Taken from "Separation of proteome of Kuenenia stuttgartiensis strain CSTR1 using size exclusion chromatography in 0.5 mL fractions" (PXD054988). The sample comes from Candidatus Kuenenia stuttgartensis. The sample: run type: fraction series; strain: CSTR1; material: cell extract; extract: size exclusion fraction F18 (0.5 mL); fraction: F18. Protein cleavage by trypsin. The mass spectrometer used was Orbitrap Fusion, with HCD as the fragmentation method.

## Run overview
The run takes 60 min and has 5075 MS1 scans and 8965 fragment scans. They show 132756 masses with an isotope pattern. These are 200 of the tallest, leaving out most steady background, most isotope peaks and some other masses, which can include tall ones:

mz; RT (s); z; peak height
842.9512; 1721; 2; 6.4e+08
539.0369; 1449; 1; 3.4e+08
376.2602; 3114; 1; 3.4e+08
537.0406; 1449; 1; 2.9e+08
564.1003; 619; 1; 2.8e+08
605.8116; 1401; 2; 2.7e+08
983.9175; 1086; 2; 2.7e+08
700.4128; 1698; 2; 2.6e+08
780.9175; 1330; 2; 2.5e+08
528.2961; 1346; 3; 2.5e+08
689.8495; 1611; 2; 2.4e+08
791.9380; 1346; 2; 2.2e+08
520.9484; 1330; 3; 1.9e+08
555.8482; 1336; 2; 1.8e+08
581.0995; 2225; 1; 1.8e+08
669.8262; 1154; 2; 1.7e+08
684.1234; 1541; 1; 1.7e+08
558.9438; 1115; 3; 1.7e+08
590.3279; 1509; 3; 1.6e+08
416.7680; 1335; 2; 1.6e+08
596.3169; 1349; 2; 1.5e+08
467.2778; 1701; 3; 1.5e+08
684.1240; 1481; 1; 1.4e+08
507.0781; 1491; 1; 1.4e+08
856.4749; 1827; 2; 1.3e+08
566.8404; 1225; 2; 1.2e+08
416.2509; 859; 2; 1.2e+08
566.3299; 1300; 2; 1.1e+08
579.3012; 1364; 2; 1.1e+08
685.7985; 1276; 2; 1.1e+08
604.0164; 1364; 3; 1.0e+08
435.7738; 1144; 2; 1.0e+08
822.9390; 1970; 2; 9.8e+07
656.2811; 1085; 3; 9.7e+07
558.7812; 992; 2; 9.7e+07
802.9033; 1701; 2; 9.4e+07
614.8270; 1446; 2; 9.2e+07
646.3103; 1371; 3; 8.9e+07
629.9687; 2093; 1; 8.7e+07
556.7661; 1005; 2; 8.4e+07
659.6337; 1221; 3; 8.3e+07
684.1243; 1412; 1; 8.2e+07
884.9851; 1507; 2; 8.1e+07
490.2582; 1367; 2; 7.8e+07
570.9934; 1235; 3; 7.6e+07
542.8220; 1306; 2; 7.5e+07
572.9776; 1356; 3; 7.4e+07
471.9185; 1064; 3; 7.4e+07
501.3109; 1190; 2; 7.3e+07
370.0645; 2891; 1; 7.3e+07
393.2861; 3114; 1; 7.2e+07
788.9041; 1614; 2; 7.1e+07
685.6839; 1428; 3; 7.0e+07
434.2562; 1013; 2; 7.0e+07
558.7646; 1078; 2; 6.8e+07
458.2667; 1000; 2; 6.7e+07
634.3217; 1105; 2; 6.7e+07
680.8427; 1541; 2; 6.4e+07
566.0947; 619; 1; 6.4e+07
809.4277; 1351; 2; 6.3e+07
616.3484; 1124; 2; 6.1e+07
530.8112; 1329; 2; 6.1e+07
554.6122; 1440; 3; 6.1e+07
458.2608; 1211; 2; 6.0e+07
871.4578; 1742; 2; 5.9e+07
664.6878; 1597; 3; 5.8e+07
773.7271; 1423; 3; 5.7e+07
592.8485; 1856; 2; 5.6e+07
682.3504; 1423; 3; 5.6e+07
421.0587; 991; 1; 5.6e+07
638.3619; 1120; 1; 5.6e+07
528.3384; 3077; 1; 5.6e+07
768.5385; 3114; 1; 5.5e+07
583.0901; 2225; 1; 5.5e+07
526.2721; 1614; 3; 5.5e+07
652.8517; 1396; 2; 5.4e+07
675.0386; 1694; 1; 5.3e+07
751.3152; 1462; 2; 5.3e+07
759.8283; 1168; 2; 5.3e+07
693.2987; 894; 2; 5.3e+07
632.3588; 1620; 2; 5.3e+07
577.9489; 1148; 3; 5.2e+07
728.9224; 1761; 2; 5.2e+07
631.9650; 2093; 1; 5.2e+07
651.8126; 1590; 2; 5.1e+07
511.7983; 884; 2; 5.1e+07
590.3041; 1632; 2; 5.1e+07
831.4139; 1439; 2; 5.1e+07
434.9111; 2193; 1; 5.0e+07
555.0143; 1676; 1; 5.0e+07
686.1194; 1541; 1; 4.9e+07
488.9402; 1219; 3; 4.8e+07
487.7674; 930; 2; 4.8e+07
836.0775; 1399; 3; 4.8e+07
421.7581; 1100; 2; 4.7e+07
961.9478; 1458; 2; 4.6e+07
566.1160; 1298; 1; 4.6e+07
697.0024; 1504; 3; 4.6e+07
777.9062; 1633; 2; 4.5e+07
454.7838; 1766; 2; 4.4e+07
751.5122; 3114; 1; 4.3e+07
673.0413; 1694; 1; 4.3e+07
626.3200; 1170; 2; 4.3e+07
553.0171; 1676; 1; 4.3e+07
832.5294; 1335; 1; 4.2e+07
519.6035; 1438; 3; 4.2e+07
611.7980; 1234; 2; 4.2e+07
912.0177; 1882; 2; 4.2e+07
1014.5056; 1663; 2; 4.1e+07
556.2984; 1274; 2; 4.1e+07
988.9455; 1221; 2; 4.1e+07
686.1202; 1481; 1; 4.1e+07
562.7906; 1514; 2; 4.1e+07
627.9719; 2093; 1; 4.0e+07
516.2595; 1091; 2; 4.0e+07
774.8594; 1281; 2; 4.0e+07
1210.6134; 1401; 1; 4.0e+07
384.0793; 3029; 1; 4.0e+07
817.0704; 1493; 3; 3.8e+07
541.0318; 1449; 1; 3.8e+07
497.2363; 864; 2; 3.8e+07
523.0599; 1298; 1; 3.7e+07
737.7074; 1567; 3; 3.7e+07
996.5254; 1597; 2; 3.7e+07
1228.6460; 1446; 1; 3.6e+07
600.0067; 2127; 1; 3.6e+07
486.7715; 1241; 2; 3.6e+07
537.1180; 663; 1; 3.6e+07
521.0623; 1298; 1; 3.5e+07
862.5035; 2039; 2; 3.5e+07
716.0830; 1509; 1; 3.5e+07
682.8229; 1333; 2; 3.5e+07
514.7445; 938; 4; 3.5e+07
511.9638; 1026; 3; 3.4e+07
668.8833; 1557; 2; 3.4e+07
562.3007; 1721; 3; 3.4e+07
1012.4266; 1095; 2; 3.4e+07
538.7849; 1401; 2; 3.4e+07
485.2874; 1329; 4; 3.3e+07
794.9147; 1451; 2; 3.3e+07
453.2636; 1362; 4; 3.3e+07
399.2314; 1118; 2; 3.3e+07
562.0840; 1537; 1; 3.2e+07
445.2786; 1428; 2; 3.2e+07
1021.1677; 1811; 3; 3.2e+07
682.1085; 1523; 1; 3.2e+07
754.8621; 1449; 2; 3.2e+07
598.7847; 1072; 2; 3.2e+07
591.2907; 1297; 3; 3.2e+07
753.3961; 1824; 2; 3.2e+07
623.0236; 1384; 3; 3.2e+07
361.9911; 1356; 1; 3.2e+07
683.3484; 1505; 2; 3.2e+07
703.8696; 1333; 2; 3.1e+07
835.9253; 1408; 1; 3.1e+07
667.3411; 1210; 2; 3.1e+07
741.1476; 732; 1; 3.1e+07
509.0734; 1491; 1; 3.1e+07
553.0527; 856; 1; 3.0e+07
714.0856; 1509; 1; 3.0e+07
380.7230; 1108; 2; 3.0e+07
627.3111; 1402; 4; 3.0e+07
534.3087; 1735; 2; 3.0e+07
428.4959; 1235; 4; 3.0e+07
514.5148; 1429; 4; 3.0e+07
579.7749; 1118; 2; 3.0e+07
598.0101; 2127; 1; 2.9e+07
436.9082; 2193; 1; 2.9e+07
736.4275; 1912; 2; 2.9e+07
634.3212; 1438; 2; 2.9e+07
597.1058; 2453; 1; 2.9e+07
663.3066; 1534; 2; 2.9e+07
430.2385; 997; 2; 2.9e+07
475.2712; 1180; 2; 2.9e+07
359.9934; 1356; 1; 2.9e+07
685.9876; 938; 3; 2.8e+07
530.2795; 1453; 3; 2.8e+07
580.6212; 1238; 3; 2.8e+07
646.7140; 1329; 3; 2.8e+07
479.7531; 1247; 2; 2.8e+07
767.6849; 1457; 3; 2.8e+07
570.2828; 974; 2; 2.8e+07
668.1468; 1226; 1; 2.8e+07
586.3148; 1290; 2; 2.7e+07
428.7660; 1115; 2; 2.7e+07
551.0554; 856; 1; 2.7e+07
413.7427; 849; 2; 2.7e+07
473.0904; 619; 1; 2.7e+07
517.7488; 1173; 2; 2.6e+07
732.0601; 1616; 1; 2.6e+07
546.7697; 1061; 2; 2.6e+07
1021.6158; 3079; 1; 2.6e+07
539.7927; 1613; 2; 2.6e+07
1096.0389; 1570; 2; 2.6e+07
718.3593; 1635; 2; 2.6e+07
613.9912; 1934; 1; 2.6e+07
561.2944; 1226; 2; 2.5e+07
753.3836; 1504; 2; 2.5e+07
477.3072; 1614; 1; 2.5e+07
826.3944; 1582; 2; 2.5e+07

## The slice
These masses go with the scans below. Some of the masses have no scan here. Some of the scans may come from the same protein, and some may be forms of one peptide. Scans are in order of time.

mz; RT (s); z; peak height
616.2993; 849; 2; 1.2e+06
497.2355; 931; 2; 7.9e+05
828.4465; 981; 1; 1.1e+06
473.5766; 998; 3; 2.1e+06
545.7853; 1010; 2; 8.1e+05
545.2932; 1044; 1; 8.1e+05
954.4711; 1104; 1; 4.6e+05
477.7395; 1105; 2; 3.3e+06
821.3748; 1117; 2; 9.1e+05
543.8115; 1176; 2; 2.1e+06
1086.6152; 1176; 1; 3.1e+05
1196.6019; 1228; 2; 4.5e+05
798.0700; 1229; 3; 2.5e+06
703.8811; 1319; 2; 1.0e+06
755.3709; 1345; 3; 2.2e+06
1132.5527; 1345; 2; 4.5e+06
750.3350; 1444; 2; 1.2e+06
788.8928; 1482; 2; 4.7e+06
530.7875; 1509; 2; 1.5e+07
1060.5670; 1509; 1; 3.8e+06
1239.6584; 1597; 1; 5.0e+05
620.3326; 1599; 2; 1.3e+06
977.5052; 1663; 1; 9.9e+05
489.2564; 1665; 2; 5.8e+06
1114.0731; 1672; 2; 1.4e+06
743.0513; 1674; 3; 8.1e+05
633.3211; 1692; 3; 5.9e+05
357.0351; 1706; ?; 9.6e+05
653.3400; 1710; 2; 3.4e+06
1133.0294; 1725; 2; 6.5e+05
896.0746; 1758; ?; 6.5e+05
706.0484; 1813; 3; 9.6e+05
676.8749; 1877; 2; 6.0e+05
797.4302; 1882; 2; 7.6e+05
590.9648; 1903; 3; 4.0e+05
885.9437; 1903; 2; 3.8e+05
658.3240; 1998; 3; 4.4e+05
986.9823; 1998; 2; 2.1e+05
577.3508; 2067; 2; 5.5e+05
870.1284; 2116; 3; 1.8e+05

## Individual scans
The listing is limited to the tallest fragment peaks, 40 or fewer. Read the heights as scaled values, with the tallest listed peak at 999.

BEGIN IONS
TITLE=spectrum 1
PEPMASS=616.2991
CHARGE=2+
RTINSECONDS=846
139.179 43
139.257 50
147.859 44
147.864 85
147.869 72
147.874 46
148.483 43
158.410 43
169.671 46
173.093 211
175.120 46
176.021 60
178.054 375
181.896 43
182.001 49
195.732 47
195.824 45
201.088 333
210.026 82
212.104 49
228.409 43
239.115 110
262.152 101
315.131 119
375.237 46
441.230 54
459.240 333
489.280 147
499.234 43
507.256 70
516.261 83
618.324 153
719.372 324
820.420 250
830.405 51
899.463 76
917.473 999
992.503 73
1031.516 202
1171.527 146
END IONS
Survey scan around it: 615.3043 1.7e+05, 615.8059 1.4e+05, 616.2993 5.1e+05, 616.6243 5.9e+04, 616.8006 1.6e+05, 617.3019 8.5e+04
Match: AENPTTENISR (firm, 99%)
Protein: 6-carboxy-5,6,7,8-tetrahydropterin synthase (queD, Q1Q1D3, Kuenenia stuttgartiensis)
Peak annotations:
173.093  a2+
175.120  y1+
201.088  b2+
212.104  internal NP
262.152  y2+
315.131  b3+
375.237  y3+
459.240  y8++
489.280  y4+
507.256  y9-H2O++
516.261  y9++
618.324  y5+
719.372  y6+
820.420  y7+
899.463  y8-H2O+
917.473  y8+
1031.516  y9+

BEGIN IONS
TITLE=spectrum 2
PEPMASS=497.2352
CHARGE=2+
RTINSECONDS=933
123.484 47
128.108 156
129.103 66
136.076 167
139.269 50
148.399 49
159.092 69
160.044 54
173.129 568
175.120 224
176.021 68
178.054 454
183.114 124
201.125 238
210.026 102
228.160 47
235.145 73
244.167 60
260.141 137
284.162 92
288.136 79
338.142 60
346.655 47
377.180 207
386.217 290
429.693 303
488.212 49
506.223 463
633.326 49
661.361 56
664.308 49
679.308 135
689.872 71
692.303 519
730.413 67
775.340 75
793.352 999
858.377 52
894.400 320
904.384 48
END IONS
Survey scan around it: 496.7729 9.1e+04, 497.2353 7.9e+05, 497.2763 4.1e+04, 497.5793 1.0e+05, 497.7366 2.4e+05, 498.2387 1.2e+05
Match: VTTWESDR (firm, 99%)
Protein: 6-carboxy-5,6,7,8-tetrahydropterin synthase (queD, Q1Q1D3, Kuenenia stuttgartiensis)
Peak annotations:
159.092  W immonium
173.129  a2+
175.120  y1+
183.114  b2-H2O+
201.125  b2+
260.141  internal TW-CO
284.162  b3-H2O+
288.136  internal TW
338.142  y5-NH3++
346.655  y5++
377.180  y3+
488.212  y4-H2O+
506.223  y4+
692.303  y5+
775.340  y6-H2O+
793.352  y6+
894.400  y7+

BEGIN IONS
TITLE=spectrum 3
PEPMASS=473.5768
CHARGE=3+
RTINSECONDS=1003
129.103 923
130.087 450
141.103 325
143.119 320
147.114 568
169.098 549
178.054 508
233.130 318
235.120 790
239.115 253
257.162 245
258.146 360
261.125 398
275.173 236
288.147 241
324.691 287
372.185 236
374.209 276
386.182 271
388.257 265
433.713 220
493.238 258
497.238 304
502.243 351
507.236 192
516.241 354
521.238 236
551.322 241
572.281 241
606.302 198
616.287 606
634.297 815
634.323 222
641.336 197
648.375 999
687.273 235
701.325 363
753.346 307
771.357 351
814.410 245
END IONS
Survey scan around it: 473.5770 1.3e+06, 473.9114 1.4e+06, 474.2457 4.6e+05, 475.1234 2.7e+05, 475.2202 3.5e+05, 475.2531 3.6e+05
Match: HPAVNDHPYLQK (firm, 99%)
Protein: Putative PQQ biosynthesis protein C (pqqC, Q1PYI1, Kuenenia stuttgartiensis)
Peak annotations:
129.103  y1-H2O+
130.087  y1-NH3+
141.103  internal PA-CO
147.114  y1+
169.098  internal PA
233.130  internal PY-CO
235.120  b2+
257.162  y2-H2O+
258.146  y2-NH3+
261.125  internal PY
275.173  y2+
288.147  b3-H2O+
324.691  y5++
374.209  internal PYL
386.182  b7++
388.257  y3+
497.238  internal PAVND
502.243  b5-NH3+
507.236  b9-H2O++
516.241  b9++
551.322  y4+
606.302  a6+
616.287  b6-H2O+
634.297  b6+
641.336  y11++
648.375  y5+
753.346  b7-H2O+
771.357  b7+

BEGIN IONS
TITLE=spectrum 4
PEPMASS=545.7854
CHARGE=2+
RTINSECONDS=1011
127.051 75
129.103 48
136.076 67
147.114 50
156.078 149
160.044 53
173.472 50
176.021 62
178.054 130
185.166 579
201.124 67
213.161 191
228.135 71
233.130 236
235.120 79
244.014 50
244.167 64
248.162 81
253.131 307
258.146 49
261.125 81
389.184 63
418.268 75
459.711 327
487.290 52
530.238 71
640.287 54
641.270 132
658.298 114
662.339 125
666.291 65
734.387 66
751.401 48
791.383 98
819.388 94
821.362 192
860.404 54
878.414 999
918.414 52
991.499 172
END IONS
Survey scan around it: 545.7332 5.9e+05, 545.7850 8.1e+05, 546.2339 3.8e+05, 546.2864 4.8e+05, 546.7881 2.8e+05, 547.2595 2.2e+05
Match: VLSEDEGLTK (firm, 99%)
Protein: Arginine--tRNA ligase (argS, Q1Q3W3, Kuenenia stuttgartiensis)
Peak annotations:
129.103  y1-H2O+
147.114  y1+
185.166  a2+
201.124  internal LS
213.161  b2+
248.162  y2+
418.268  y4+
662.339  y6+
791.383  y7+
860.404  y8-H2O+
878.414  y8+
991.499  y9+

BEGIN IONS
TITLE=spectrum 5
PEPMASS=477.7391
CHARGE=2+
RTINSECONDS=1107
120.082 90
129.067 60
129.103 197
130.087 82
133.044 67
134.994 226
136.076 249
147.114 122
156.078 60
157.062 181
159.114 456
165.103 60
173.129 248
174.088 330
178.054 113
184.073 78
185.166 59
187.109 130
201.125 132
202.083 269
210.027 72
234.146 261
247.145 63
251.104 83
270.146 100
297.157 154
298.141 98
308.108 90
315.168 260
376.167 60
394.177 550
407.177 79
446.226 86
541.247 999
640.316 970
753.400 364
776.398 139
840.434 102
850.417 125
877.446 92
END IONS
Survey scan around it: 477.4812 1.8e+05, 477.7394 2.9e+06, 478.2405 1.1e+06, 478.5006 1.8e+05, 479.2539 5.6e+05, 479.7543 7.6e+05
Match: NSLVFC(+57.02)SK (firm, 99%)
Protein: Putative PQQ biosynthesis protein C (pqqC, Q1PYI1, Kuenenia stuttgartiensis)
Peak annotations:
120.082  F immonium
129.103  y1-H2O+
130.087  y1-NH3+
133.044  C(cam) immonium
147.114  y1+
173.129  internal SL-CO
174.088  a2+
184.073  b2-H2O+
201.125  internal SL
202.083  b2+
234.146  y2+
247.145  internal VF
297.157  b3-H2O+
298.141  b3-NH3+
308.108  internal FC(+57.02)
315.168  b3+
376.167  y3-H2O+
394.177  y3+
407.177  internal VFC(+57.02)
541.247  y4+
640.316  y5+
753.400  y6+
840.434  y7+

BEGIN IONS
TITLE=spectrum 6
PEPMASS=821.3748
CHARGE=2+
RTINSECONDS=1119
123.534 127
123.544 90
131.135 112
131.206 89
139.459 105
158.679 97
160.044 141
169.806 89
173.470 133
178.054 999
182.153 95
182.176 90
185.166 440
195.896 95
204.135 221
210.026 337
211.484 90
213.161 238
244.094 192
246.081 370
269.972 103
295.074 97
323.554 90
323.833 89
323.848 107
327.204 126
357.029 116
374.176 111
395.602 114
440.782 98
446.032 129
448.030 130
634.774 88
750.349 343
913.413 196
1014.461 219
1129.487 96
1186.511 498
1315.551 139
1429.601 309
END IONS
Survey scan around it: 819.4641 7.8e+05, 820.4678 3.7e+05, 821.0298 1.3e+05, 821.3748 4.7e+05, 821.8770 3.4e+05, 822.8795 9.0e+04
Match: IVNEGDTYGC(+57.02)DTIGK (firm, 99%)
Protein: Arginine--tRNA ligase (argS, Q1Q3W3, Kuenenia stuttgartiensis)
Peak annotations:
185.166  a2+
204.135  y2+
213.161  b2+
327.204  b3+
750.349  y7+
913.413  y8+
1014.461  y9+
1129.487  y10+
1186.511  y11+
1315.551  y12+
1429.601  y13+

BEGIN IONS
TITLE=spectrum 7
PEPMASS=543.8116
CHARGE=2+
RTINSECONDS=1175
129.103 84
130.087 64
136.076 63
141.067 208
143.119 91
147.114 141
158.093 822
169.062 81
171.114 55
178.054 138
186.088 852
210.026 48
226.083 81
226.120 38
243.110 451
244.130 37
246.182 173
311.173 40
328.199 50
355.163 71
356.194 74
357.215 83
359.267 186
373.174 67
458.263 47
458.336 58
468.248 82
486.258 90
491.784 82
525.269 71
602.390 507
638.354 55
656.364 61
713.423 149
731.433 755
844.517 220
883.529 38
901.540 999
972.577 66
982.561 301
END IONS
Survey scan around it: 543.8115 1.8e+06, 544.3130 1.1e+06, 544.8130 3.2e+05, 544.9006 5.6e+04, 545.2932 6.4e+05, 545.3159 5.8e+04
Match: NAGLEGSVIVK (firm, 99%)
Protein: Chaperonin GroEL (groEL_3, A0A2C9CFG1, Kuenenia stuttgartiensis)
Peak annotations:
129.103  y1-H2O+
130.087  y1-NH3+
143.119  internal GL-CO
147.114  y1+
158.093  a2+
169.062  b2-NH3+
171.114  internal GL
186.088  b2+
226.083  b3-NH3+
226.120  internal GSV-H2O
243.110  b3+
244.130  internal GSV
246.182  y2+
328.199  a4+
356.194  b4+
357.215  y7-H2O++
359.267  y3+
373.174  internal EGSV
458.336  y4+
602.390  y6+
713.423  y7-H2O+
731.433  y7+
844.517  y8+
883.529  y9-H2O+
901.540  y9+
972.577  y10+

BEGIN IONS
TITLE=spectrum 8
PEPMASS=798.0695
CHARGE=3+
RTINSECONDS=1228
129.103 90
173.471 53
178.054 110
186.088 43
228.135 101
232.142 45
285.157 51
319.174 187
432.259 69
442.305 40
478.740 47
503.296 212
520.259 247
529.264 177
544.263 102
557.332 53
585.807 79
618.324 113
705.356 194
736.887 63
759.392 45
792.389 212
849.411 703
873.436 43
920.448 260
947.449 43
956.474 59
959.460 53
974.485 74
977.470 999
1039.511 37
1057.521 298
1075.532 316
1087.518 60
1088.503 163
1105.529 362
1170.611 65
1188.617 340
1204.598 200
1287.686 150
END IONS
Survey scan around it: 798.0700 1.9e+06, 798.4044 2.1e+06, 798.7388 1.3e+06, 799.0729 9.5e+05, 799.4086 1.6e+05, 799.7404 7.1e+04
Match: KVTIDSDNTTIVQGAGSSDAISGR (firm, 99%)
Protein: Chaperonin GroEL (groEL_3, A0A2C9CFG1, Kuenenia stuttgartiensis)
Peak annotations:
186.088  internal QG
228.135  internal VQ
232.142  y2+
285.157  internal VQG
319.174  y3+
432.259  y4+
442.305  b4+
478.740  b9-H2O++
503.296  y5+
529.264  b10-H2O++
544.263  y12-H2O++
557.332  b5+
585.807  b11-H2O++
618.324  y6+
705.356  y7+
736.887  b14++
759.392  b7+
792.389  y8+
849.411  y9+
873.436  b8+
920.448  y10+
956.474  b9-H2O+
959.460  y11-H2O+
974.485  b9+
977.470  y11+
1057.521  b10-H2O+
1075.532  b10+
1087.518  y12-H2O+
1088.503  y12-NH3+
1105.529  y12+
1170.611  b11-H2O+
1188.617  b11+
1204.598  y13+
1287.686  b12+

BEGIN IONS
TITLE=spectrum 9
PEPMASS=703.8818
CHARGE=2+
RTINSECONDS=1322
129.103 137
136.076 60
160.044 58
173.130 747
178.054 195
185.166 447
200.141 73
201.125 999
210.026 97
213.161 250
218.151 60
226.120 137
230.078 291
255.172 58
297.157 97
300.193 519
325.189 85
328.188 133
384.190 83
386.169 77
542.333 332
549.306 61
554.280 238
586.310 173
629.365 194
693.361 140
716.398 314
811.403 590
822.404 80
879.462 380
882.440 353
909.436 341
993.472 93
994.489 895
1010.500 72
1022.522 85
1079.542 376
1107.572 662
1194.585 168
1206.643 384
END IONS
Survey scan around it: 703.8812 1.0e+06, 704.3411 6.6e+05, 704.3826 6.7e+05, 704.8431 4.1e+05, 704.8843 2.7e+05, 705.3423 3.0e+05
Match: TVVIDYSSPNIAK (firm, 99%)
Protein: Arginine--tRNA ligase (argS, Q1Q3W3, Kuenenia stuttgartiensis)
Peak annotations:
129.103  y1-H2O+
136.076  Y immonium
173.130  a2+
185.166  internal VI-CO
200.141  y2-H2O+
201.125  b2+
213.161  internal VI
218.151  y2+
300.193  b3+
325.189  internal PNI
328.188  internal VID
542.333  y5+
629.365  y6+
716.398  y7+
879.462  y8+
994.489  y9+
1107.572  y10+
1206.643  y11+
Likely interfering peptide: DNVGLSEGSGPFTK [z=2] - b2+ 230.078, b4+ 386.169, y5+ 549.306, y7+ 693.361, y8+ 822.404, y9+ 909.436, y10+ 1022.522, y11+ 1079.542

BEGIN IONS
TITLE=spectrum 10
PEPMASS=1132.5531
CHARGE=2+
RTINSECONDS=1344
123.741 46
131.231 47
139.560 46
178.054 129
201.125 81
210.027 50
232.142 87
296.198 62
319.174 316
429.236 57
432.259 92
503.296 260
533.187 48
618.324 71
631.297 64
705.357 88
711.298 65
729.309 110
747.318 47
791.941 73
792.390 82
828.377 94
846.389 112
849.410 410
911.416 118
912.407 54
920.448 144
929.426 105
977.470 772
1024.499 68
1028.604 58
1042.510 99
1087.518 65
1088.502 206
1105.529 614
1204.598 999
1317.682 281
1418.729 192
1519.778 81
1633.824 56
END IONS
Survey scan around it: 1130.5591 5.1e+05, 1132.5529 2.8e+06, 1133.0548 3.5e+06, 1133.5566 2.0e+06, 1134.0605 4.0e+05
Compared with scan 8, the neutral mass is about 128.10 Da lighter. Shared peaks include scan 8's y6+, y7+, y8+, y9+, y10+, y11+, y12+ and y13+. Moved by the same mass: scan 8's b5+ to 429.236 (b4+ here), b7+ to 631.297 (b6+ here), b9+ to 846.389 (b8+ here).
Match: VTIDSDNTTIVQGAGSSDAISGR (firm, 99%)
Protein: Chaperonin GroEL (groEL_3, A0A2C9CFG1, Kuenenia stuttgartiensis)
Peak annotations:
201.125  b2+
232.142  y2+
296.198  b3-H2O+
319.174  y3+
429.236  b4+
432.259  y4+
503.296  y5+
618.324  y6+
631.297  b6+
705.357  y7+
792.390  y8+
828.377  b8-H2O+
846.389  b8+
849.410  y9+
920.448  y10+
929.426  b9-H2O+
977.470  y11+
1042.510  b10-H2O+
1087.518  y12-H2O+
1088.502  y12-NH3+
1105.529  y12+
1204.598  y13+
1317.682  y14+
1418.729  y15+
1519.778  y16+
1633.824  y17+

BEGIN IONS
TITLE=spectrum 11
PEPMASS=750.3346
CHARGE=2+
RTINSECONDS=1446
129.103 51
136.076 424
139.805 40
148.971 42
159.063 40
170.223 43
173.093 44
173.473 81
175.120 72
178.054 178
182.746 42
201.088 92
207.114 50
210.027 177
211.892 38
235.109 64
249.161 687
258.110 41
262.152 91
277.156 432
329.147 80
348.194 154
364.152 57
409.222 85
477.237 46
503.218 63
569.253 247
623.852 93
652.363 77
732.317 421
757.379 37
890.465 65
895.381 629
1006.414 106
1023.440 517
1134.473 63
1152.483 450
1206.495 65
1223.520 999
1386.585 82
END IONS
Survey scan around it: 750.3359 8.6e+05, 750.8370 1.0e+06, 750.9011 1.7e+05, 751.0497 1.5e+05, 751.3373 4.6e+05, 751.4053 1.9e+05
Match: LYAEQYYC(+57.02)FSR (firm, 99%)
Protein: Putative PQQ biosynthesis protein C (pqqC, Q1PYI1, Kuenenia stuttgartiensis)
Peak annotations:
136.076  Y immonium
173.093  internal AE-CO
175.120  y1+
201.088  internal AE
207.114  internal YA-CO
235.109  internal YA
249.161  a2+
258.110  internal EQ
262.152  y2+
277.156  b2+
329.147  internal AEQ
348.194  b3+
364.152  internal YAE
409.222  y3+
477.237  b4+
503.218  y7-H2O++
569.253  y4+
732.317  y5+
895.381  y6+
1006.414  y7-NH3+
1023.440  y7+
1134.473  y8-H2O+
1152.483  y8+
1206.495  y9-NH3+
1223.520  y9+
1386.585  y10+

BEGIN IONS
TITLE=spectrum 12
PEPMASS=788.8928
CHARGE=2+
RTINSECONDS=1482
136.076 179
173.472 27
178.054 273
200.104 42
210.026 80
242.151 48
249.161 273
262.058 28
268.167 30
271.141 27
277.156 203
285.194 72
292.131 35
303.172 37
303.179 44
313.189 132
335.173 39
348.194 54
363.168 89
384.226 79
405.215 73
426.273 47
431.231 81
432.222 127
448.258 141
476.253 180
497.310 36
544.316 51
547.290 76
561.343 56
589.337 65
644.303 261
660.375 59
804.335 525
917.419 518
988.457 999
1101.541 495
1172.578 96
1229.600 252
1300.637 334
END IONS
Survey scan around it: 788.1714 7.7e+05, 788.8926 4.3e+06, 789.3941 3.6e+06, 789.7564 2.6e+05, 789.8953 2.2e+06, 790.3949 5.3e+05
Match: YLAGAIAIC(+57.02)PDEAGR (firm, 99%)
Protein: Putative PQQ biosynthesis protein C (pqqC, Q1PYI1, Kuenenia stuttgartiensis)
Peak annotations:
136.076  Y immonium
200.104  internal AGA
242.151  internal LAG
249.161  a2+
277.156  b2+
303.179  y3+
313.189  internal LAGA
348.194  b3+
405.215  b4+
432.222  y4+
448.258  a5+
476.253  b5+
561.343  a6+
589.337  b6+
644.303  y6+
660.375  b7+
804.335  y7+
917.419  y8+
988.457  y9+
1101.541  y10+
1172.578  y11+
1229.600  y12+
1300.637  y13+

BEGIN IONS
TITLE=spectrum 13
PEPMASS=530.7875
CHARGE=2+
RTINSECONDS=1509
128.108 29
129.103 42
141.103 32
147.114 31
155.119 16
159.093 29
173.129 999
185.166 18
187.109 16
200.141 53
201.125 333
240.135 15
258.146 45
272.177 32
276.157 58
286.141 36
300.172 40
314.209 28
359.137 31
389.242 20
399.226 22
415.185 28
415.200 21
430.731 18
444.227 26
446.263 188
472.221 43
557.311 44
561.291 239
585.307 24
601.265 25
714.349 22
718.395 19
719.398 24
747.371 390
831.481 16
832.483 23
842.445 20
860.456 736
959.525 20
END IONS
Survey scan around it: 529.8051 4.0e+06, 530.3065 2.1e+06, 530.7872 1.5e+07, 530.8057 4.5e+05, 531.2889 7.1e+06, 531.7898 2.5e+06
Match: TVLWDGLEK (firm, 99%)
Protein: Putative PQQ biosynthesis protein C (pqqC, Q1PYI1, Kuenenia stuttgartiensis)
Peak annotations:
129.103  y1-H2O+
147.114  y1+
159.093  W immonium
173.129  a2+
201.125  b2+
258.146  y2-H2O+
272.177  internal LW-CO
276.157  y2+
286.141  internal DGL
300.172  internal LW
314.209  b3+
359.137  internal WDG
389.242  y3+
415.185  internal DGLE
415.200  internal LWD
430.731  y7++
446.263  y4+
472.221  internal LWDG
561.291  y5+
747.371  y6+
842.445  y7-H2O+
860.456  y7+
959.525  y8+

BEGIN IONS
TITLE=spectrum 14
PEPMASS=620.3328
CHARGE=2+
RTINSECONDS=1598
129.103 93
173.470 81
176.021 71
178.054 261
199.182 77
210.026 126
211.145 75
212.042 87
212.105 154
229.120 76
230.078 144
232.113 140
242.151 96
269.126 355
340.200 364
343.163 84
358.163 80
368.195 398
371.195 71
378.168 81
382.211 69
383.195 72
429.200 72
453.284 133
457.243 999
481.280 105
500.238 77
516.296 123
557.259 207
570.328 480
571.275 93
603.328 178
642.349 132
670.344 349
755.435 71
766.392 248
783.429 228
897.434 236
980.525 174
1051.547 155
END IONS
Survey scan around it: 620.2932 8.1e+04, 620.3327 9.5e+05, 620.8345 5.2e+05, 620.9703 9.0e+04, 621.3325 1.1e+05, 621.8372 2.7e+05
Match: AAVEEGILPGGGVA (firm, 99%)
Protein: Chaperonin GroEL (groEL_3, A0A2C9CFG1, Kuenenia stuttgartiensis)
Peak annotations:
212.105  internal PGG
242.151  b3+
269.126  internal PGGG
358.163  internal VEE
368.195  internal PGGGV
371.195  b4+
429.200  internal AVEE
457.243  y6+
500.238  b5+
557.259  b6+
570.328  y7+
642.349  a7+
670.344  b7+
755.435  a8+
783.429  b8+
1051.547  b12+

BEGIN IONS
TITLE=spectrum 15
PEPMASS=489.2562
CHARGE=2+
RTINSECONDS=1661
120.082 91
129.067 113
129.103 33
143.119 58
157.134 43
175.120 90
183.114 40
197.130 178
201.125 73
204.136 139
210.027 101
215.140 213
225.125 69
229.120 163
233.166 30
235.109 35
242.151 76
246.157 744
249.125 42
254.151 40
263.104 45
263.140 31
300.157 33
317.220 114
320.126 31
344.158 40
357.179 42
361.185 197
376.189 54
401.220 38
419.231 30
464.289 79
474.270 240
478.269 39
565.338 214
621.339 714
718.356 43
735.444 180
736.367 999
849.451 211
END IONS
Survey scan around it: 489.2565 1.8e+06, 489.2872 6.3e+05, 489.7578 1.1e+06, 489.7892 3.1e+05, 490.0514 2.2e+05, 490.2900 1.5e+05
Match: GALDFLDAR (firm, 99%)
Protein: Putative PQQ biosynthesis protein C (pqqC, Q1PYI1, Kuenenia stuttgartiensis)
Peak annotations:
120.082  F immonium
129.067  b2+
175.120  y1+
201.125  internal LD-CO
229.120  internal LD
235.109  internal DF-CO
242.151  b3+
246.157  y2+
263.104  internal DF
344.158  y3-NH3+
357.179  b4+
361.185  y3+
376.189  internal LDF
474.270  y4+
621.339  y5+
718.356  y6-H2O+
736.367  y6+
849.451  y7+
Likely interfering peptide: ELGLTFLGK [z=2] - y2+ 204.136, b3+ 300.157, y3+ 317.220, y4+ 464.289, y5+ 565.338, y7+ 735.444

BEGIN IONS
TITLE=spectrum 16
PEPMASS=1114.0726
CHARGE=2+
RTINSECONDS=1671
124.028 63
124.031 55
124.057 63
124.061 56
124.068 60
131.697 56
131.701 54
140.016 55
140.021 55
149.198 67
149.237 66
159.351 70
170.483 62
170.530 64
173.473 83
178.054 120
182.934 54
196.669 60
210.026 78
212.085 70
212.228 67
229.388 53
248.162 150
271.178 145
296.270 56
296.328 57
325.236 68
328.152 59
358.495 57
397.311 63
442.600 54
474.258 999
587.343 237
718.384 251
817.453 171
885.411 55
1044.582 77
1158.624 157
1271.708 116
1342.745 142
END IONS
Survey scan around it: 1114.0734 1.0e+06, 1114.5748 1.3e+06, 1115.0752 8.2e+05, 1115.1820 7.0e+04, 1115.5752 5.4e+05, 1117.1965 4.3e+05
Match: AAGVNTDQQALNNIVMLPETK (good, 90%)
Protein: Putative PQQ biosynthesis protein C (pqqC, Q1PYI1, Kuenenia stuttgartiensis)
Peak annotations:
248.162  y2+
328.152  internal PET
474.258  y4+
587.343  y5+
718.384  y6+
817.453  y7+
885.411  b9+
1044.582  y9+
1158.624  y10+
1271.708  y11+
1342.745  y12+

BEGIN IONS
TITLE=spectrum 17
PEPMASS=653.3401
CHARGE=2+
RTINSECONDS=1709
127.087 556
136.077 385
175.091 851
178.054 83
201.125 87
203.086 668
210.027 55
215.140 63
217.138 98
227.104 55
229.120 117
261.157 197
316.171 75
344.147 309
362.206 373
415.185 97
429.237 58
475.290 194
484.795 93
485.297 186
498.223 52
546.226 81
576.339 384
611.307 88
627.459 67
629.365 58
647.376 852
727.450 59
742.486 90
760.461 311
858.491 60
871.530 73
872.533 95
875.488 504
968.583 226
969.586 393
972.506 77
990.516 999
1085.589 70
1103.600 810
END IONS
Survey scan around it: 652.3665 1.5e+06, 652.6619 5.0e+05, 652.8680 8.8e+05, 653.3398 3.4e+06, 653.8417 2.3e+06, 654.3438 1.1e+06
Match: AMLDDIATLTGGK (firm, 99%)
Protein: Chaperonin GroEL (groEL_3, A0A2C9CFG1, Kuenenia stuttgartiensis)
Peak annotations:
175.091  a2+
201.125  internal LD-CO
203.086  b2+
215.140  internal TL
229.120  internal LD
261.157  y3+
316.171  b3+
344.147  internal LDD
362.206  y4+
415.185  internal DDIA
475.290  y5+
546.226  b5+
576.339  y6+
629.365  y7-H2O+
647.376  y7+
760.461  y8+
875.488  y9+
972.506  y10-H2O+
990.516  y10+
1085.589  y11-H2O+
1103.600  y11+

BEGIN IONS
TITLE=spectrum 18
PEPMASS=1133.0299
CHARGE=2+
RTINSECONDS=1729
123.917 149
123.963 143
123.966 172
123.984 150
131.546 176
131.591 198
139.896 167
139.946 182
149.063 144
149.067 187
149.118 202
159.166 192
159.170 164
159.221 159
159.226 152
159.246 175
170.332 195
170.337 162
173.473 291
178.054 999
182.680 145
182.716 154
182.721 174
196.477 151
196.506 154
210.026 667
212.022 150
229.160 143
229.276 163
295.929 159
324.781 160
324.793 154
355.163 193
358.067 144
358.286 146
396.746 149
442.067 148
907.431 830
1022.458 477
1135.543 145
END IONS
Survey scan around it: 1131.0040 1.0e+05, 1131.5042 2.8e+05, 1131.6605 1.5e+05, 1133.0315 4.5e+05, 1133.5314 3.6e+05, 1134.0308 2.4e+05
Match: DGVTVADETELIDPYENTGAR (tentative, 60%); or anything else (tentative, 40%)
Protein: Chaperonin GroEL (groEL_3, A0A2C9CFG1, Kuenenia stuttgartiensis), if the peptide is right
Peak annotations:
355.163  b4-H2O+
907.431  y8+
1022.458  y9+
1135.543  y10+

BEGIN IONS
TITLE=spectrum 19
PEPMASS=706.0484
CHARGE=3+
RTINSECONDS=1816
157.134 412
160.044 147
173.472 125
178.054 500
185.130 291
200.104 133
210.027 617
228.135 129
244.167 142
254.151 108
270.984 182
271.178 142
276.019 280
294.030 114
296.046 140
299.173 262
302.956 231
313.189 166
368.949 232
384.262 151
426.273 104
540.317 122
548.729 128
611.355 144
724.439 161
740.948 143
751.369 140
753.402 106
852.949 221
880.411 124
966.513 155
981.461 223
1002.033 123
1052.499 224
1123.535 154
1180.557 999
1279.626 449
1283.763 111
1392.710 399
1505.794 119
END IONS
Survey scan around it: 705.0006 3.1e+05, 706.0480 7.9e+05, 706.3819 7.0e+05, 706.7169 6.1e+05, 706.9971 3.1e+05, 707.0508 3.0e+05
Match: LAGGIAQILVGAATESEMKEK (firm, 99%)
Protein: Chaperonin GroEL (groEL_3, A0A2C9CFG1, Kuenenia stuttgartiensis)
Peak annotations:
157.134  a2+
185.130  b2+
200.104  internal AQ
228.135  internal GGI
271.178  a4+
299.173  b4+
313.189  internal IAQ
426.273  internal IAQI
611.355  b7+
724.439  b8+
751.369  y6+
753.402  y14++
852.949  y16++
880.411  y7+
966.513  y19++
981.461  y8+
1002.033  y20++
1052.499  y9+
1123.535  y10+
1180.557  y11+
1279.626  y12+
1392.710  y13+
1505.794  y14+

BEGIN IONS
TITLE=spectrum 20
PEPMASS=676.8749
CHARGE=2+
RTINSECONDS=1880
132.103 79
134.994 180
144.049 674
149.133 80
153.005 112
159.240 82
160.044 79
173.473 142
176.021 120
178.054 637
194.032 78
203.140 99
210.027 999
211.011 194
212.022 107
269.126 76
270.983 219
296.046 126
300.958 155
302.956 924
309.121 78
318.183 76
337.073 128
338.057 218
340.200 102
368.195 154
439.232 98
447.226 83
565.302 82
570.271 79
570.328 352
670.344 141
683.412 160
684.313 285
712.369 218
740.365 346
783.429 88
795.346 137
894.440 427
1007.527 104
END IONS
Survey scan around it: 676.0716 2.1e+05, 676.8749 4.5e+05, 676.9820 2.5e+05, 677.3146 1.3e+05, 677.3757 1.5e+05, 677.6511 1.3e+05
Relative to scan 14, the neutral mass is about 113.08 Da heavier. The peaks in common include scan 14's b7+ and b8+. Shifted by that mass: scan 14's y6+ to 570.328 (y7+ here), y7+ to 683.412 (y8+ here).
Match: AAVEEGILPGGGVAL (fair, 80%); or anything else (speculative, 20%)
Protein: Chaperonin GroEL (groEL_3, A0A2C9CFG1, Kuenenia stuttgartiensis), if the peptide is right
Peak annotations:
132.103  y1+
203.140  y2+
570.328  y7+
670.344  b7+
683.412  y8+
783.429  b8+

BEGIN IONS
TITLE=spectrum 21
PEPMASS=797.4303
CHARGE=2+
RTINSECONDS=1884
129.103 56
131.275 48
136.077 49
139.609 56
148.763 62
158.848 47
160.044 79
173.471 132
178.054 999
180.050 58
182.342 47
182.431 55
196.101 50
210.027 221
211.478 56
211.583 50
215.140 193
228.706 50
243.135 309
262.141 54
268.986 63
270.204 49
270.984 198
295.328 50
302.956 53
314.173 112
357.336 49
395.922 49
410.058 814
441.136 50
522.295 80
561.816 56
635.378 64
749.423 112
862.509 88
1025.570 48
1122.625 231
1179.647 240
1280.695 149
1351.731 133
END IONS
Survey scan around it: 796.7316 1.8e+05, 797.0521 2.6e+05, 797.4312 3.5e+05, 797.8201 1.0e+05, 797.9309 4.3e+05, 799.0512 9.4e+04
Match: IEATGPYLNLFLDK (firm, 99%)
Protein: Arginine--tRNA ligase (argS, Q1Q3W3, Kuenenia stuttgartiensis)
Peak annotations:
129.103  y1-H2O+
136.077  Y immonium
215.140  a2+
243.135  b2+
262.141  y2+
314.173  b3+
522.295  y4+
561.816  y9++
635.378  y5+
749.423  y6+
862.509  y7+
1025.570  y8+
1122.625  y9+
1179.647  y10+
1280.695  y11+
1351.731  y12+

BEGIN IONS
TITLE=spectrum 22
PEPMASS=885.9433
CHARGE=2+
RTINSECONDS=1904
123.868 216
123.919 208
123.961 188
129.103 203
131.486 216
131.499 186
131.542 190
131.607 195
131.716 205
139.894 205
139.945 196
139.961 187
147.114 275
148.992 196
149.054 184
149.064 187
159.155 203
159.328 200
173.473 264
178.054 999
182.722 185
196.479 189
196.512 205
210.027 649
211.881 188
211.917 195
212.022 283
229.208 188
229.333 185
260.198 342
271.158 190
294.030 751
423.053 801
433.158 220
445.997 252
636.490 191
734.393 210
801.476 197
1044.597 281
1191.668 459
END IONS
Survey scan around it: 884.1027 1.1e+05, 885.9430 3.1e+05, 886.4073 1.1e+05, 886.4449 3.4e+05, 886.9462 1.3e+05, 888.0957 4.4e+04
Match: STDEFFDKLEAEVLK (firm, 99%)
Protein: Putative PQQ biosynthesis protein C (pqqC, Q1PYI1, Kuenenia stuttgartiensis)
Peak annotations:
129.103  y1-H2O+
147.114  y1+
260.198  y2+
433.158  b4+
734.393  y12++
801.476  y7+
1044.597  y9+
1191.668  y10+

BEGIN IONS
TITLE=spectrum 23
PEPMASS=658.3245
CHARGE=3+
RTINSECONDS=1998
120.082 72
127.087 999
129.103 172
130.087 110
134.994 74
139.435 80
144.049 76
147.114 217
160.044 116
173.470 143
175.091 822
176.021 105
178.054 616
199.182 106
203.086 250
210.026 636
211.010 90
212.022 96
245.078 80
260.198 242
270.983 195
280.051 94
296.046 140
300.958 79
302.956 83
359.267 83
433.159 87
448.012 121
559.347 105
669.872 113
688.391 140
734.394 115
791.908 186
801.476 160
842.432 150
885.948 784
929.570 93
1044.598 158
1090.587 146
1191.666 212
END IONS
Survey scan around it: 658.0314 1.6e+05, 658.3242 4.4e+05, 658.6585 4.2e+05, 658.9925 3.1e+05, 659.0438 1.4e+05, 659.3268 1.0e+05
Relative to scan 22, this peptide measures about 202.08 Da heavier. The peaks in common include that scan's y1+, y2+, y7+, y9+, y10+ and y12++.
Match: AMSTDEFFDKLEAEVLK (firm, 99%)
Protein: Putative PQQ biosynthesis protein C (pqqC, Q1PYI1, Kuenenia stuttgartiensis)
Peak annotations:
120.082  F immonium
129.103  y1-H2O+
130.087  y1-NH3+
147.114  y1+
175.091  a2+
203.086  b2+
245.078  internal DE
260.198  y2+
359.267  y3+
433.159  internal STDE
559.347  y5+
669.872  y11++
688.391  y6+
734.394  y12++
791.908  y13++
801.476  y7+
842.432  y14++
885.948  y15++
929.570  y8+
1044.598  y9+
1191.666  y10+

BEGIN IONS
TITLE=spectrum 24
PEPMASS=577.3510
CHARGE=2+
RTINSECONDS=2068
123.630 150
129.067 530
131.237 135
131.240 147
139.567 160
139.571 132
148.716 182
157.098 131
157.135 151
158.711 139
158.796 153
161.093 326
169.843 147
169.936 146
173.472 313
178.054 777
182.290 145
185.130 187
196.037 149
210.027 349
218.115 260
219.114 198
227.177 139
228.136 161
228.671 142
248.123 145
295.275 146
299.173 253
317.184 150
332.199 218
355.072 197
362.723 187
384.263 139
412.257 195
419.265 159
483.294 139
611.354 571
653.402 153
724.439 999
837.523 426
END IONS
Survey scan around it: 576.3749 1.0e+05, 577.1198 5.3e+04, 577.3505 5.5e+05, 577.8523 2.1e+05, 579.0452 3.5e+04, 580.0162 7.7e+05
Against scan 19, this peptide measures about 962.44 Da lighter. The peaks in common include scan 19's b2+, b4+, b7+ and b8+. Shifted by that mass: scan 19's y11+ to 218.115 (y3+ here), y12+ to 317.184 (y4+ here).
Match: LAGGIAQILVGAA (firm, 99%)
Protein: Chaperonin GroEL (groEL_3, A0A2C9CFG1, Kuenenia stuttgartiensis)
Peak annotations:
157.135  a2+
161.093  y2+
185.130  b2+
218.115  y3+
228.136  internal GGI
299.173  b4+
317.184  y4+
384.263  a5+
412.257  b5+
483.294  b6+
611.354  b7+
724.439  b8+
837.523  b9+

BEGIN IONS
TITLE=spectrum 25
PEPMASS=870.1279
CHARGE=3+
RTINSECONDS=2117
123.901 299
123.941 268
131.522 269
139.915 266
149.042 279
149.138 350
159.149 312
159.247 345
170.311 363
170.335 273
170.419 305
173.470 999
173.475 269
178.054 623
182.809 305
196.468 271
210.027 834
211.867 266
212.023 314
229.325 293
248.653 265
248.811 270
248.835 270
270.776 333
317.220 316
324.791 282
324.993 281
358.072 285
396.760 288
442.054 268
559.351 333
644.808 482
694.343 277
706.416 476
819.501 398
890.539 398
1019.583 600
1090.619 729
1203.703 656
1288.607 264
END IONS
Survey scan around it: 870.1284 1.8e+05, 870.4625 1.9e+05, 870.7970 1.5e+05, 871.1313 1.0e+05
Match: KTSDVAGDGTTTATVLAEAIFLEGLK (good, 90%)
Protein: Chaperonin GroEL (groEL_3, A0A2C9CFG1, Kuenenia stuttgartiensis)
Peak annotations:
317.220  y3+
559.351  y5+
644.808  b14-H2O++
694.343  b15-H2O++
706.416  y6+
819.501  y7+
890.539  y8+
1019.583  y9+
1090.619  y10+
1203.703  y11+
1288.607  b14-H2O+

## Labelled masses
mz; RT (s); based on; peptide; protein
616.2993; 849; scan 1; AENPTTENISR; queD
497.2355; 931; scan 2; VTTWESDR; queD
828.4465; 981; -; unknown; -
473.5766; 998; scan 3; HPAVNDHPYLQK; pqqC
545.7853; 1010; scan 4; VLSEDEGLTK; argS
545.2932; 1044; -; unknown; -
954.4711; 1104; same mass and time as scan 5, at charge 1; NSLVFC(+57.02)SK; pqqC
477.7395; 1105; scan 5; NSLVFC(+57.02)SK; pqqC
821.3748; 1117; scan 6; IVNEGDTYGC(+57.02)DTIGK; argS
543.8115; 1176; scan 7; NAGLEGSVIVK; Chaperonin GroEL (A0A2C9CFG1)
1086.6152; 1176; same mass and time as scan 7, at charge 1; NAGLEGSVIVK; Chaperonin GroEL (A0A2C9CFG1)
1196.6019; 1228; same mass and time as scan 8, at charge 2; KVTIDSDNTTIVQGAGSSDAISGR; Chaperonin GroEL (A0A2C9CFG1)
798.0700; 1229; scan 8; KVTIDSDNTTIVQGAGSSDAISGR; Chaperonin GroEL (A0A2C9CFG1)
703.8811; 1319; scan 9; TVVIDYSSPNIAK; argS
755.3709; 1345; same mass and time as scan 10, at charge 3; VTIDSDNTTIVQGAGSSDAISGR; Chaperonin GroEL (A0A2C9CFG1)
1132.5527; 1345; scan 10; VTIDSDNTTIVQGAGSSDAISGR; Chaperonin GroEL (A0A2C9CFG1)
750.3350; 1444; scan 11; LYAEQYYC(+57.02)FSR; pqqC
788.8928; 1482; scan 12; YLAGAIAIC(+57.02)PDEAGR; pqqC
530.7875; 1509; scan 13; TVLWDGLEK; pqqC
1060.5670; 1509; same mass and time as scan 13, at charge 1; TVLWDGLEK; pqqC
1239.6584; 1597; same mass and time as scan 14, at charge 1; AAVEEGILPGGGVA; Chaperonin GroEL (A0A2C9CFG1)
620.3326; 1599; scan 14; AAVEEGILPGGGVA; Chaperonin GroEL (A0A2C9CFG1)
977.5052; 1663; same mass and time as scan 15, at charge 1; GALDFLDAR; pqqC
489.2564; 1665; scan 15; GALDFLDAR; pqqC
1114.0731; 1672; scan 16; AAGVNTDQQALNNIVMLPETK; pqqC
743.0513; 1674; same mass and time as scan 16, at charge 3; AAGVNTDQQALNNIVMLPETK; pqqC
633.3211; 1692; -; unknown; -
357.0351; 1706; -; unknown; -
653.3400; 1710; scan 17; AMLDDIATLTGGK; Chaperonin GroEL (A0A2C9CFG1)
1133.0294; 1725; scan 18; DGVTVADETELIDPYENTGAR (uncertain); Chaperonin GroEL (A0A2C9CFG1), if the peptide is right
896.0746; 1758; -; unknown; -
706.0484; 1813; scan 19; LAGGIAQILVGAATESEMKEK; Chaperonin GroEL (A0A2C9CFG1)
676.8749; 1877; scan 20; AAVEEGILPGGGVAL (uncertain); Chaperonin GroEL (A0A2C9CFG1), if the peptide is right
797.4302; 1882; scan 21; IEATGPYLNLFLDK; argS
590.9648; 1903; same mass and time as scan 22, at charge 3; STDEFFDKLEAEVLK; pqqC
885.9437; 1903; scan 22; STDEFFDKLEAEVLK; pqqC
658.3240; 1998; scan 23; AMSTDEFFDKLEAEVLK; pqqC
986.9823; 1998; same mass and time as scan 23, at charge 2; AMSTDEFFDKLEAEVLK; pqqC
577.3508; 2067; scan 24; LAGGIAQILVGAA; Chaperonin GroEL (A0A2C9CFG1)
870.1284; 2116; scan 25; KTSDVAGDGTTTATVLAEAIFLEGLK; Chaperonin GroEL (A0A2C9CFG1)

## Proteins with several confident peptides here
- Scans 1 and 2: 2 peptides of 6-carboxy-5,6,7,8-tetrahydropterin synthase (queD, Q1Q1D3, Kuenenia stuttgartiensis). These scans cover residues 78-88 and 107-114 of its 121 residues.
- Scans 3, 5, 11, 12, 13, 15, 16, 22 and 23: 9 peptides of Putative PQQ biosynthesis protein C (pqqC, Q1PYI1, Kuenenia stuttgartiensis). These scans cover residues 2-30, 42-52, 57-71, 108-128, 197-204 and 215-232 of its 236 residues.
- Scans 4, 6, 9 and 21: 4 peptides of Arginine--tRNA ligase (argS, Q1Q3W3, Kuenenia stuttgartiensis). These scans cover residues 74-87, 98-112, 115-127 and 528-537 of its 565 residues.
- Scans 7, 8, 10, 14, 17, 19, 24 and 25: 8 peptides of Chaperonin GroEL (groEL_3, A0A2C9CFG1, Kuenenia stuttgartiensis). These scans cover residues 79-104, 286-298, 321-344, 371-391, 404-417 and 455-465 of its 556 residues. Scans 18 and 20 may belong here too.